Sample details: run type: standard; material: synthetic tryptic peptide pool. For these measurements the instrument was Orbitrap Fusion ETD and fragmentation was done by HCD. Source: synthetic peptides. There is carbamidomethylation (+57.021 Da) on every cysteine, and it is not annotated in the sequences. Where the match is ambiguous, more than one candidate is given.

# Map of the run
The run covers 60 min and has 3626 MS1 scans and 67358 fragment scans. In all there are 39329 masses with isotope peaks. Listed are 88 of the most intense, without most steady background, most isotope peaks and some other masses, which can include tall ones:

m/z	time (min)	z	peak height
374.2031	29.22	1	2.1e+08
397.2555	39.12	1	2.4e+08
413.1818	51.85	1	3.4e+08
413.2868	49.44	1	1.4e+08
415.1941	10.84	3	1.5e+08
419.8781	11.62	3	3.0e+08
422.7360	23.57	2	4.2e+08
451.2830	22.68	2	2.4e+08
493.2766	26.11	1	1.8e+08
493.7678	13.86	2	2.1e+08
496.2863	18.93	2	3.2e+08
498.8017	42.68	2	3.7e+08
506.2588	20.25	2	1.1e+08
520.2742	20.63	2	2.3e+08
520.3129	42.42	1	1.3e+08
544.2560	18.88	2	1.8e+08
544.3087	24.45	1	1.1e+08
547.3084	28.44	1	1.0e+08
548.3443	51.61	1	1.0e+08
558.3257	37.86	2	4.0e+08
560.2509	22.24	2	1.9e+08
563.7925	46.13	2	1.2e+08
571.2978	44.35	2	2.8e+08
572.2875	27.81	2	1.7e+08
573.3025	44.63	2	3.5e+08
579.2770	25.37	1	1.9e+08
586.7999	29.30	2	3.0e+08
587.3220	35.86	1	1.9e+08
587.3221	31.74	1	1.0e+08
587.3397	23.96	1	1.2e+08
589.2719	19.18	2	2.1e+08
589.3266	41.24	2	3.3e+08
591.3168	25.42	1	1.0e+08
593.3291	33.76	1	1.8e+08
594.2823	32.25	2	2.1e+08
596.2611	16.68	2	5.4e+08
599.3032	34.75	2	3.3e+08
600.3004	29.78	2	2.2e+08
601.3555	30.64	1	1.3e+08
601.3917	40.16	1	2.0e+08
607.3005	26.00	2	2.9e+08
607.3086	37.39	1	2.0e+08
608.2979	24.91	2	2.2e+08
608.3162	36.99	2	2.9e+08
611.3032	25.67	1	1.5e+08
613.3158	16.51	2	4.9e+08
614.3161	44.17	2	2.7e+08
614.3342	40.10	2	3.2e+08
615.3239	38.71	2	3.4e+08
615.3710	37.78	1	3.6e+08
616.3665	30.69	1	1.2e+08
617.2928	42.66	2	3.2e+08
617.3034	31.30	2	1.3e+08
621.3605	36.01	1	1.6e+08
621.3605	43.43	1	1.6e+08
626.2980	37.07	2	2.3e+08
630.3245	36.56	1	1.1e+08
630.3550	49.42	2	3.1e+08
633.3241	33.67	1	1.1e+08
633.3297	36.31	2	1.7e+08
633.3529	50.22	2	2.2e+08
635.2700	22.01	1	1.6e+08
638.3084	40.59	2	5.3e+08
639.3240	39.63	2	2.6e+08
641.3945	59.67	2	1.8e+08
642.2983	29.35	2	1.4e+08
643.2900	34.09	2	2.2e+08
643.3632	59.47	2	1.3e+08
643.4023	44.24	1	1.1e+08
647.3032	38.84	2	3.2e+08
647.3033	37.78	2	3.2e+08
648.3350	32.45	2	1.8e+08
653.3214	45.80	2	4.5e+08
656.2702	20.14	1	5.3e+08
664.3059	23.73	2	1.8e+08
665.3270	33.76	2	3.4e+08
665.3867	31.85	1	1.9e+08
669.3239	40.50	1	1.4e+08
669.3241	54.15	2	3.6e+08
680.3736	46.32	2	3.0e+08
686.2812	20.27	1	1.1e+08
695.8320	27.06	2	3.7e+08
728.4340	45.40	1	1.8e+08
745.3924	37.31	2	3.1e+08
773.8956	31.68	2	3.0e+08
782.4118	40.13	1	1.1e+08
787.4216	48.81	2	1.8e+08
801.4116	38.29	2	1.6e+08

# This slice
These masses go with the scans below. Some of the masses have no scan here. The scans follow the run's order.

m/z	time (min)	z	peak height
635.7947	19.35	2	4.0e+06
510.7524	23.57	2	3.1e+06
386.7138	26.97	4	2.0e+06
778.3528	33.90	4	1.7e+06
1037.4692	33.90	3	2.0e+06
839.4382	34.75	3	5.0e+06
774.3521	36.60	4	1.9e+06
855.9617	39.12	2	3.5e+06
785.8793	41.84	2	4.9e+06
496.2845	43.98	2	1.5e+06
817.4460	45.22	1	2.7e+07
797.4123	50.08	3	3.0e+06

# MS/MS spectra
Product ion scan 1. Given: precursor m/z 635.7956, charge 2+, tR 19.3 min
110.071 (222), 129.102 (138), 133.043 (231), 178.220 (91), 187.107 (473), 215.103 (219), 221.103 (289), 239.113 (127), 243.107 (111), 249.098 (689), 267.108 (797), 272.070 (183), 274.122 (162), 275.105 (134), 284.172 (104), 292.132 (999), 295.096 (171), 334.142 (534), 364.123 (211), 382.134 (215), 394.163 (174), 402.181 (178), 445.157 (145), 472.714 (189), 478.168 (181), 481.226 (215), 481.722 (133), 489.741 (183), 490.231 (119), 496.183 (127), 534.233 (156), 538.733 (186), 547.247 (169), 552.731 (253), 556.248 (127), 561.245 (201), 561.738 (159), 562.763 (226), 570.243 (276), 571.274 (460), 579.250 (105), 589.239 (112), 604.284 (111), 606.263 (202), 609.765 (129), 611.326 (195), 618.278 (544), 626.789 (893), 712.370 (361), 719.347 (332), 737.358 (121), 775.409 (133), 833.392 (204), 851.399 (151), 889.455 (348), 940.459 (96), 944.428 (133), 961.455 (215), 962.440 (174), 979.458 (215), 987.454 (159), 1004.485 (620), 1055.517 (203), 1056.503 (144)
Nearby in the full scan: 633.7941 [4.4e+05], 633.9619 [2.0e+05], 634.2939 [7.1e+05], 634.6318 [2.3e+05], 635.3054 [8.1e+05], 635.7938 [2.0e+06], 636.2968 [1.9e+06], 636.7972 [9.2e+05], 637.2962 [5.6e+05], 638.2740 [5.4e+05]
Likeliest peptide: EHDNKLNQCL
Confidence: secure
Next best: none
Matched peaks: 110.07 (imm H), 133.04 (imm C(cam)), 239.11 (a2), 243.11 (int NQ), 249.10 (b2-H2O), 267.11 (b2), 274.12 (y2-H2O), 292.13 (y2), 364.12 (b3-H2O), 382.13 (b3), 402.18 (y3-H2O), 478.17 (b4-H2O), 481.23 (b8-H2O++), 481.72 (b8-NH3++), 490.23 (b8++), 496.18 (b4), 534.23 (y4), 561.25 (b9-H2O++), 561.74 (b9-NH3++), 562.76 (y9-NH3++), 570.24 (b9++), 571.27 (y9++), 606.26 (b5-H2O), 626.79 (precursor-H2O++), 719.35 (b6-H2O), 737.36 (b6), 775.41 (y6), 833.39 (b7-H2O), 851.40 (b7), 889.46 (y7), 961.46 (b8-H2O), 962.44 (b8-NH3), 979.46 (b8), 987.45 (y8-NH3), 1004.49 (y8)

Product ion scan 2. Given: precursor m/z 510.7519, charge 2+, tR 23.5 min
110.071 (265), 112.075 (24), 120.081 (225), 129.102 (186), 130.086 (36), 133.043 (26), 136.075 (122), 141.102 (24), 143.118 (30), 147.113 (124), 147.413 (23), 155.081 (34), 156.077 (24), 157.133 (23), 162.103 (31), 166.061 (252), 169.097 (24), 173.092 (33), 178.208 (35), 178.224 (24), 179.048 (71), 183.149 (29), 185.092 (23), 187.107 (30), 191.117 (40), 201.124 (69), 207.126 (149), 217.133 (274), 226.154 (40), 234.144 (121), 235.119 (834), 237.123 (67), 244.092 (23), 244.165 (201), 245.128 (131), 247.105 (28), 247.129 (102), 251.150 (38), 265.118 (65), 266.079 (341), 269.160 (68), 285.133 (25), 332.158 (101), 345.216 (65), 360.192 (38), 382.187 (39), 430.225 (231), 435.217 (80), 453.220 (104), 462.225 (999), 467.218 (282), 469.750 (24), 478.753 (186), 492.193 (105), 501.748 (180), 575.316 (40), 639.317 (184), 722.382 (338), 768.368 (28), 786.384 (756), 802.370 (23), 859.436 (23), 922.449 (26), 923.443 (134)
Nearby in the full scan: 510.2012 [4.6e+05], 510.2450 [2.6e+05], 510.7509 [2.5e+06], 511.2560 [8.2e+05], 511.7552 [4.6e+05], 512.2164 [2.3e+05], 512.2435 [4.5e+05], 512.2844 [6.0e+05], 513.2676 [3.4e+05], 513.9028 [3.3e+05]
Likeliest peptide: PHFFM(ox)TPK
Confidence: secure
Next best: none
Matched peaks: 110.07 (imm H), 120.08 (imm F), 129.10 (y1-H2O), 130.09 (y1-NH3), 147.11 (y1), 207.13 (a2), 226.15 (y2-H2O), 235.12 (b2), 244.17 (y2), 285.13 (int HF), 345.22 (y3), 382.19 (b3), 430.23 (y7-CH4SO++), 453.22 (y7-H2O++), 462.23 (y7++), 478.75 (precursor-CH4SO++), 501.75 (precursor-H2O++), 575.32 (y5-CH4SO), 639.32 (y5), 722.38 (y6-CH4SO), 768.37 (y6-H2O), 786.38 (y6), 859.44 (y7-CH4SO), 923.44 (y7)

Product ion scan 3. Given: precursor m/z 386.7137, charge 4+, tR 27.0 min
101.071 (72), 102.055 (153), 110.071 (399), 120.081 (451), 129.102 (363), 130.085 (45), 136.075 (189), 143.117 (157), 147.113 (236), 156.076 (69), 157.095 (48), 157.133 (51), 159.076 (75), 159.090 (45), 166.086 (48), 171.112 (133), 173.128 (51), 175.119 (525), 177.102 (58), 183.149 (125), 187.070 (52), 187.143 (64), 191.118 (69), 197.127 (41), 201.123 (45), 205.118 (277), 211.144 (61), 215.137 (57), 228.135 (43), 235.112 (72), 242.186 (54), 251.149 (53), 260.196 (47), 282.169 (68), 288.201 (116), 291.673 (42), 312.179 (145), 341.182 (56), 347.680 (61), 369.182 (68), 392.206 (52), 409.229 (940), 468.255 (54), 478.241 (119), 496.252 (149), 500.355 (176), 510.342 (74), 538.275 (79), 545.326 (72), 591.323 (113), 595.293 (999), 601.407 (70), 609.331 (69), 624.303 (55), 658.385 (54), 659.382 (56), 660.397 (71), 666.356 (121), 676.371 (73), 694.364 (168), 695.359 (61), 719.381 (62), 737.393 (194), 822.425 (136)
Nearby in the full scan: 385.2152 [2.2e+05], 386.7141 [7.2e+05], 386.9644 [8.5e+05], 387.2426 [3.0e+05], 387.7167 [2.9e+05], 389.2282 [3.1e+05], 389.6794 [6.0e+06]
Likeliest peptide: LGSHTLLGAVGEPHR
Confidence: secure
Next best: none
Matched peaks: 102.06 (imm E), 110.07 (imm H), 129.10 (int VG-CO), 143.12 (a2), 157.10 (int VG), 159.08 (int GE-CO), 171.11 (b2), 175.12 (y1), 187.07 (int GE), 187.14 (int TL-CO), 197.13 (int TL-H2O), 205.12 (y3++), 215.14 (int TL), 228.14 (int GAV), 312.18 (y2), 347.68 (y6++), 392.21 (y3-NH3), 409.23 (y3), 468.26 (y9++), 478.24 (b5-H2O), 496.25 (b5), 538.28 (y4), 591.32 (b6-H2O), 595.29 (y5), 609.33 (b6), 694.36 (y6), 695.36 (y6 isotope), 822.43 (y8)

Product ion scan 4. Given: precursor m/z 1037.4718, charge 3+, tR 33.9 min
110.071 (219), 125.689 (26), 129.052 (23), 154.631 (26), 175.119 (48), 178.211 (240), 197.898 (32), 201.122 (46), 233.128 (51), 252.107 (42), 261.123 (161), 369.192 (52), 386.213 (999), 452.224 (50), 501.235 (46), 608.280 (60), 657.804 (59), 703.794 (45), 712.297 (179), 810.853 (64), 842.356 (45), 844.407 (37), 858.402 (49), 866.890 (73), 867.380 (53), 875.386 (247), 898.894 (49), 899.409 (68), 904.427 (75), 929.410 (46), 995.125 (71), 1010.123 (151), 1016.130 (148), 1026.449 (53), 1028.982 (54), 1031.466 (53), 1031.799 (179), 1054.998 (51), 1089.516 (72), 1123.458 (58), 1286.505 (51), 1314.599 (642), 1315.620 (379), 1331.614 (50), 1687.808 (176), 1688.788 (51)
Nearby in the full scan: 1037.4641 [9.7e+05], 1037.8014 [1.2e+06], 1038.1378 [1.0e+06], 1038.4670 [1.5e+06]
Likeliest peptide: EVNHQNM(ox)GM(ox)NVHPYIPQVDSWTDPNR
Confidence: probable
Next best: none
Matched peaks: 110.07 (imm H), 175.12 (y1), 201.12 (a2), 233.13 (int PY-CO), 252.11 (int NH), 261.12 (int PY), 369.19 (y3-NH3), 386.21 (y3), 501.24 (y4), 608.28 (b5), 657.80 (y11++), 703.79 (b12-NH3++), 712.30 (b12++), 842.36 (b14++), 844.41 (y14++), 875.39 (y7), 898.89 (b15++), 899.41 (b15++ isotope), 904.43 (y15-NH3++), 1016.13 (precursor-CH4SO+++), 1031.47 (precursor-H2O+++), 1031.80 (precursor-NH3+++), 1089.52 (y9), 1123.46 (b10-CH4SO), 1286.51 (b11), 1314.60 (y11), 1315.62 (y11 isotope), 1687.81 (y14), 1688.79 (y14 isotope)

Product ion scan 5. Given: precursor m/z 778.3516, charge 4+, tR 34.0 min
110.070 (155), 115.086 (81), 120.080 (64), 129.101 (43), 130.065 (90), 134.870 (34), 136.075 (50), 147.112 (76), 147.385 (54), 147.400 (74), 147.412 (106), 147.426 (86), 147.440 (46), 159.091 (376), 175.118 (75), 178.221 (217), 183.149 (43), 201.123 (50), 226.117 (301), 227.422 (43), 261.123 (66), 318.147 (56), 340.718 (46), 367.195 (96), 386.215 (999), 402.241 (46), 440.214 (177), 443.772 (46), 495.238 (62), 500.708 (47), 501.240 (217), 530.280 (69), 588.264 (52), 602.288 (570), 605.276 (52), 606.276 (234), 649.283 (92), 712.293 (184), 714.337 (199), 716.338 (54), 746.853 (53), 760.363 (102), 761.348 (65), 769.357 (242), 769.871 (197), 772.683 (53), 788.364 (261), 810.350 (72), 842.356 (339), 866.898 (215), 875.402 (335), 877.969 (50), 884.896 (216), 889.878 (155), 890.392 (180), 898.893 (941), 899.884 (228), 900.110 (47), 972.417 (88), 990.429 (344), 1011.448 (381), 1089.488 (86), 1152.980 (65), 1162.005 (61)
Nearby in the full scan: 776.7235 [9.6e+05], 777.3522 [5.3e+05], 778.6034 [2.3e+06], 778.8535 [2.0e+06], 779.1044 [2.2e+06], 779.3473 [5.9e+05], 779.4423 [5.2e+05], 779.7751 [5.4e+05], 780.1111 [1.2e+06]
The same neutral mass as scan 4, in a different charge state and at about the same time. The peaks in common include that scan's b12++, b14++, b15++, y1, y3, y4 and y7.
Likeliest peptide: EVNHQNM(ox)GM(ox)NVHPYIPQVDSWTDPNR
Confidence: probable
Next best: none
Matched peaks: 110.07 (imm H), 136.08 (imm Y), 159.09 (imm W), 175.12 (y1), 201.12 (a2), 226.12 (int PQ), 261.12 (int PY), 386.22 (y3), 440.21 (int PQVD), 501.24 (y4), 602.29 (y5), 649.28 (y11-NH3++), 712.29 (b12++), 714.34 (y12++), 788.36 (y6), 842.36 (b14++), 875.40 (y7), 889.88 (b15-H2O++), 890.39 (b15-NH3++), 898.89 (b15++), 972.42 (y8-H2O), 990.43 (y8), 1011.45 (b17++), 1089.49 (y9), 1162.01 (b20++)

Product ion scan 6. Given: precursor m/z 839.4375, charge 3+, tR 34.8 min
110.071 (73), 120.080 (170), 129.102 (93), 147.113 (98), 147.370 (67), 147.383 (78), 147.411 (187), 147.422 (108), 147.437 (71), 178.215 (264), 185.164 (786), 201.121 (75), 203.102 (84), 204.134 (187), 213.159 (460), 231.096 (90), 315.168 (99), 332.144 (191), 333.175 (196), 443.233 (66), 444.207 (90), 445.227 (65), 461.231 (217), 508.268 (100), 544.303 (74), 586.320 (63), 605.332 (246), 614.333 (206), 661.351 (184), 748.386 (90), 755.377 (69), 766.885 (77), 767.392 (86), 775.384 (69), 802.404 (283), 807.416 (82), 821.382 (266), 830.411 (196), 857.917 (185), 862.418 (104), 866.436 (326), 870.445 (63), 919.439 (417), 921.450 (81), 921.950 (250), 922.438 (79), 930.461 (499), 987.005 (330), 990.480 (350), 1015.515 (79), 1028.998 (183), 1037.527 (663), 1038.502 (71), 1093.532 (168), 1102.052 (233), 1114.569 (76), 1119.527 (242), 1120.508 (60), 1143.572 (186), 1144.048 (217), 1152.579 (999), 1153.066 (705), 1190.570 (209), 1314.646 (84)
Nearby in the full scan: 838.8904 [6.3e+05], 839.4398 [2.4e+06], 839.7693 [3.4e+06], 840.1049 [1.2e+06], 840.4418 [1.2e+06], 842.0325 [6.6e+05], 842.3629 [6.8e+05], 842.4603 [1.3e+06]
Likeliest peptide: LVTETLQQASRVAEAGNSSIQEGK
Confidence: secure
Next best: none
Matched peaks: 129.10 (y1-H2O), 147.11 (y1), 185.16 (a2), 201.12 (int VT), 203.10 (int TE-CO), 204.13 (y2), 213.16 (b2), 231.10 (int TE), 315.17 (y3-H2O), 332.14 (int TET), 333.18 (y3), 443.23 (int QASR), 444.21 (y4-NH3), 445.23 (int TETL), 461.23 (y4), 544.30 (b5), 605.33 (b11-H2O++), 614.33 (b11++), 661.35 (y6), 748.39 (y7), 766.89 (y15++), 767.39 (y15++ isotope), 802.40 (y16++), 857.92 (y17-NH3++), 862.42 (y8), 866.44 (y17++), 919.44 (y9), 921.45 (y18-H2O++), 921.95 (y18-NH3++), 922.44 (y18-NH3++ isotope), 930.46 (y18++), 987.01 (y19++), 990.48 (y10), 1029.00 (y20-NH3++), 1037.53 (y20++), 1093.53 (y21-NH3++), 1102.05 (y21++), 1119.53 (y11), 1143.57 (y22-H2O++), 1144.05 (y22-NH3++), 1152.58 (y22++), 1153.07 (y22++ isotope), 1190.57 (y12)

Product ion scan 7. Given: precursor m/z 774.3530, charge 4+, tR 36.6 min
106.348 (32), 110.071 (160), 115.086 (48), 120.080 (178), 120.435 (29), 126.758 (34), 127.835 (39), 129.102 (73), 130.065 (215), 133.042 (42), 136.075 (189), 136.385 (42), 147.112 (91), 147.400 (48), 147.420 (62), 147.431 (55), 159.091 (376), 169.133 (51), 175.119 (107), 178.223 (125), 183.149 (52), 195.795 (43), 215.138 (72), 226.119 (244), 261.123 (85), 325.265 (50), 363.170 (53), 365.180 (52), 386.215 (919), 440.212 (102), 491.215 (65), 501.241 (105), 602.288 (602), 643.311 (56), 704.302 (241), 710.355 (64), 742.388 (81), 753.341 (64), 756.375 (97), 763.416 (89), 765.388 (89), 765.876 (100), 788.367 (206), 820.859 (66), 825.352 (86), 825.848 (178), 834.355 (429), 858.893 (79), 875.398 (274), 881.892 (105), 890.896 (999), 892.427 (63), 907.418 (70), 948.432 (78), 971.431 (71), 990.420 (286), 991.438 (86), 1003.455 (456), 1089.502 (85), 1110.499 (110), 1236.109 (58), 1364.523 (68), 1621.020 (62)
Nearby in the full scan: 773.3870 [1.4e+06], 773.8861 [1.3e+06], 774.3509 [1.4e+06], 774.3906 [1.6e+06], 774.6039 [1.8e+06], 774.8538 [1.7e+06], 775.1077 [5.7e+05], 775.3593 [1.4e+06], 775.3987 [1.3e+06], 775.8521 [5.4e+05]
Likeliest peptide: EVNHQNM(ox)GMNVHPYIPQVDSWTDPNR
Confidence: uncertain
Next best: EVNHQNMGM(ox)NVHPYIPQVDSWTDPNR [uncertain]
The peaks do not settle the modification site.
Matched peaks (best match): 110.07 (imm H), 136.08 (imm Y), 159.09 (imm W), 175.12 (y1), 226.12 (int PQ), 261.12 (int PY), 386.22 (y3), 440.21 (int PQVD), 501.24 (y4), 602.29 (y5), 704.30 (b12++), 788.37 (y6), 825.35 (b14-H2O++), 825.85 (b14-NH3++), 834.36 (b14++), 875.40 (y7), 881.89 (b15-H2O++), 890.90 (b15++), 990.42 (y8), 991.44 (y8 isotope), 1003.46 (b17++), 1089.50 (y9), 1110.50 (b19++)

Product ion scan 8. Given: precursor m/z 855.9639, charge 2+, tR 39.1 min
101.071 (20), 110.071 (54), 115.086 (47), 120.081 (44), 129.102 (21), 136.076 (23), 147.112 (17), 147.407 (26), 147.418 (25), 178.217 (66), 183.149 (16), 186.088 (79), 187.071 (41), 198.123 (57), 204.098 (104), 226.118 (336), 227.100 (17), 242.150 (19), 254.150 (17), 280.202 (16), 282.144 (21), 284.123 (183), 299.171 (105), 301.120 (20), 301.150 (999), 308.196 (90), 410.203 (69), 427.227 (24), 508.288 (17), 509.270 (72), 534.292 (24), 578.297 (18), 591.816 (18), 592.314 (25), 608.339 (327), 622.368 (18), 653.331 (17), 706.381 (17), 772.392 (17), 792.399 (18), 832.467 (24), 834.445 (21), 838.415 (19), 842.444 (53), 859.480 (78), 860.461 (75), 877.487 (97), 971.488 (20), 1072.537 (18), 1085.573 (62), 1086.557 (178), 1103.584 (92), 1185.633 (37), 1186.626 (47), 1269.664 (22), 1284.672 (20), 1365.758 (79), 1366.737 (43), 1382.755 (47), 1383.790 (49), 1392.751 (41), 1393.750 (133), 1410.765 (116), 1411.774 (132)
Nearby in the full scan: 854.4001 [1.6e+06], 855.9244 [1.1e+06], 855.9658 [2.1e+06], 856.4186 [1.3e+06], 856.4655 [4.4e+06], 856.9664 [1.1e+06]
Likeliest peptide: QGLQVLTHPEPPLPQG
Confidence: secure
Next best: none
Matched peaks: 101.07 (a1), 110.07 (imm H), 186.09 (b2), 187.07 (y2-NH3), 198.12 (int PQ-CO), 204.10 (y2), 226.12 (int PQ), 227.10 (int PE), 242.15 (int LQ), 282.14 (b3-NH3), 284.12 (y3-NH3), 299.17 (b3), 301.15 (y3), 308.20 (int PPL), 410.20 (b4-NH3), 427.23 (b4), 508.29 (b5-H2O), 509.27 (b5-NH3), 534.29 (int PEPPL), 591.82 (b11-H2O++), 592.31 (b11-NH3++), 608.34 (y6), 622.37 (b6-NH3), 834.45 (y8), 859.48 (b8-H2O), 860.46 (b8-NH3), 877.49 (b8), 971.49 (y9), 1072.54 (y10), 1085.57 (b10-H2O), 1086.56 (b10-NH3), 1103.58 (b10), 1185.63 (y11), 1186.63 (y11 isotope), 1284.67 (y12), 1392.75 (b13-H2O), 1393.75 (b13-NH3), 1410.77 (b13), 1411.77 (b13 isotope)

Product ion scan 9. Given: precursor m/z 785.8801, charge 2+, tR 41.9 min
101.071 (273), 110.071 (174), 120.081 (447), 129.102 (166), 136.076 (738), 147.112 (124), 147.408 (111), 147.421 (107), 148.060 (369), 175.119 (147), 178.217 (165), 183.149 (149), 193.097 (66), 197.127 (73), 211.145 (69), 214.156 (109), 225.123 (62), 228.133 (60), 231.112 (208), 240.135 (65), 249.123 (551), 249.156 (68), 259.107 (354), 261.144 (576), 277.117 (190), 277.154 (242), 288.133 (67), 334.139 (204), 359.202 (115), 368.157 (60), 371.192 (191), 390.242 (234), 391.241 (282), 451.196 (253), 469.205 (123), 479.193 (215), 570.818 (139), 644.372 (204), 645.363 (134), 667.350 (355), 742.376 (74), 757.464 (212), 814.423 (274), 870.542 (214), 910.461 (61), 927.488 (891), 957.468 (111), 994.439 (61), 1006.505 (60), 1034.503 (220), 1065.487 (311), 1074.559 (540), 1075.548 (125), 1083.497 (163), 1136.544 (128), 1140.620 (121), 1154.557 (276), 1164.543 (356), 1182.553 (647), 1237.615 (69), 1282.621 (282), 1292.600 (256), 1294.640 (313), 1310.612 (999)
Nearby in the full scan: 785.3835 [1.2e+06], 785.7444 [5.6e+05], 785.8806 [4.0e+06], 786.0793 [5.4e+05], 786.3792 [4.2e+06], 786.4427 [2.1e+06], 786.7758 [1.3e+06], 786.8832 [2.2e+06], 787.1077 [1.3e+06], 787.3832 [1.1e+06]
Likeliest peptide: EFGYFPRDAVQIE
Confidence: secure
Next best: none
Matched peaks: 101.07 (imm Q), 120.08 (imm F), 136.08 (imm Y), 148.06 (y1), 228.13 (int VQ), 249.12 (a2), 259.11 (b2-H2O), 261.14 (y2), 277.12 (b2), 334.14 (b3), 368.16 (int FGY), 371.19 (y3-H2O), 479.19 (b4-H2O), 667.35 (int PRDAVQ), 910.46 (y8-NH3), 927.49 (y8), 994.44 (b8-H2O), 1065.49 (b9-H2O), 1074.56 (y9), 1075.55 (y9 isotope), 1083.50 (b9), 1154.56 (a10), 1164.54 (b10-H2O), 1182.55 (b10), 1237.62 (y10), 1282.62 (a11), 1292.60 (b11-H2O), 1294.64 (y11), 1310.61 (b11)

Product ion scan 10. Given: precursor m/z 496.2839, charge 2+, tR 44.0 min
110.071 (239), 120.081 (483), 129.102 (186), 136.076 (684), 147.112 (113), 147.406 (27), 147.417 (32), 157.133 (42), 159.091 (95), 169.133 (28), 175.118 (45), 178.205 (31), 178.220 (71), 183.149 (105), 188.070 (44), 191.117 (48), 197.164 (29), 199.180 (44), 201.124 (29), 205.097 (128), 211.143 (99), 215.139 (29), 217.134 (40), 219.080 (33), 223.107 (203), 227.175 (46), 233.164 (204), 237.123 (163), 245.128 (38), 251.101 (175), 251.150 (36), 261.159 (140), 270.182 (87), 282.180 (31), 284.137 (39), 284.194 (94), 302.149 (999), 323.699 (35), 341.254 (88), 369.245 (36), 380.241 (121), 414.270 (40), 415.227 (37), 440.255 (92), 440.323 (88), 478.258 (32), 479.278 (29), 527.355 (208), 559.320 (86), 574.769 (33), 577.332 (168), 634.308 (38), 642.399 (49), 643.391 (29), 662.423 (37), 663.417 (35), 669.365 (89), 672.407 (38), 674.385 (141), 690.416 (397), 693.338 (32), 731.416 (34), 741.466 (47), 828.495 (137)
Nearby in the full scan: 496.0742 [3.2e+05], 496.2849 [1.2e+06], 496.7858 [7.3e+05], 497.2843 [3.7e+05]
Likeliest peptide: YSVKVLPW
Confidence: secure
Next best: none
Matched peaks: 136.08 (imm Y), 159.09 (imm W), 183.15 (int LP-CO), 205.10 (y1), 211.14 (int LP), 223.11 (a2), 251.10 (b2), 284.14 (y2-H2O), 302.15 (y2), 341.25 (int KVL), 414.27 (int SVKV), 415.23 (y3), 440.32 (int VKVL), 478.26 (b4), 559.32 (b5-H2O), 577.33 (b5), 642.40 (y5), 662.42 (a6), 672.41 (b6-H2O), 690.42 (b6), 741.47 (y6), 828.50 (y7)

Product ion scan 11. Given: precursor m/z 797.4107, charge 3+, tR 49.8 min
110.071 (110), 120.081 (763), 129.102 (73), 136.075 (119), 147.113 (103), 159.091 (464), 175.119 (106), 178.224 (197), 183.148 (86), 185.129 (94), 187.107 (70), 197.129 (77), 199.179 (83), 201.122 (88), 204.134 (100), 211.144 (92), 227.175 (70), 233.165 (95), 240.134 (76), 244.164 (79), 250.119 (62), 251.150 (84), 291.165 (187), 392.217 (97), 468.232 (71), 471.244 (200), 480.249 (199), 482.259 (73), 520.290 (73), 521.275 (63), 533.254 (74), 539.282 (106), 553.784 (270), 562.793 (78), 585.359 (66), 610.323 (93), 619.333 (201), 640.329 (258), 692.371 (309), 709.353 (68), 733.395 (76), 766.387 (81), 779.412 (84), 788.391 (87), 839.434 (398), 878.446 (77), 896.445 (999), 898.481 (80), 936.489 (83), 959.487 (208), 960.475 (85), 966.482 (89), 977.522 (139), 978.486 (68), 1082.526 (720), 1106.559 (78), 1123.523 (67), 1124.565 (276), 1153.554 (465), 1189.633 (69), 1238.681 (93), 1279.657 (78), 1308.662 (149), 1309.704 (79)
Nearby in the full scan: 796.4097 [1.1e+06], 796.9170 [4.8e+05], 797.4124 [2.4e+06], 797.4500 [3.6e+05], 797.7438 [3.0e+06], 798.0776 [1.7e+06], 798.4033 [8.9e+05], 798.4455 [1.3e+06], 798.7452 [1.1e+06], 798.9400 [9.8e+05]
Likeliest peptide: APHITATPTSFLAWGAQTFTSGK
Confidence: secure
Next best: none
Matched peaks: 110.07 (imm H), 120.08 (imm F), 129.10 (y1-H2O), 147.11 (y1), 159.09 (imm W), 185.13 (int LA), 187.11 (y2-NH3), 201.12 (b4-H2O++), 204.13 (y2), 251.15 (int HI), 291.17 (y3), 392.22 (y4), 480.25 (b10-H2O++), 520.29 (b5), 521.28 (y5-H2O), 533.25 (y10-NH3++), 539.28 (y5), 553.78 (b11-H2O++), 562.79 (b11++), 610.32 (b12-H2O++), 619.33 (b12++), 640.33 (y6), 692.37 (b7), 839.43 (y8), 878.45 (y9-H2O), 896.45 (y9), 959.49 (b10-H2O), 960.48 (b10-H2O isotope), 977.52 (b10), 1082.53 (y10), 1106.56 (b11-H2O), 1124.57 (b11), 1153.55 (y11)

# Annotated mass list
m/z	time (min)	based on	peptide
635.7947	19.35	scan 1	EHDNKLNQCL
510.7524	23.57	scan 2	PHFFM(ox)TPK
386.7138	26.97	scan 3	LGSHTLLGAVGEPHR
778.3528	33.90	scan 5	EVNHQNM(ox)GM(ox)NVHPYIPQVDSWTDPNR
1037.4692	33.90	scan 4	EVNHQNM(ox)GM(ox)NVHPYIPQVDSWTDPNR
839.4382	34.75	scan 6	LVTETLQQASRVAEAGNSSIQEGK
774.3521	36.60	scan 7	EVNHQNM(ox)GMNVHPYIPQVDSWTDPNR (site uncertain)
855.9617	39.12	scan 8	QGLQVLTHPEPPLPQG
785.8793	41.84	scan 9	EFGYFPRDAVQIE
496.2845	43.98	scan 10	YSVKVLPW
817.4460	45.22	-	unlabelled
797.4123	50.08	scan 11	APHITATPTSFLAWGAQTFTSGK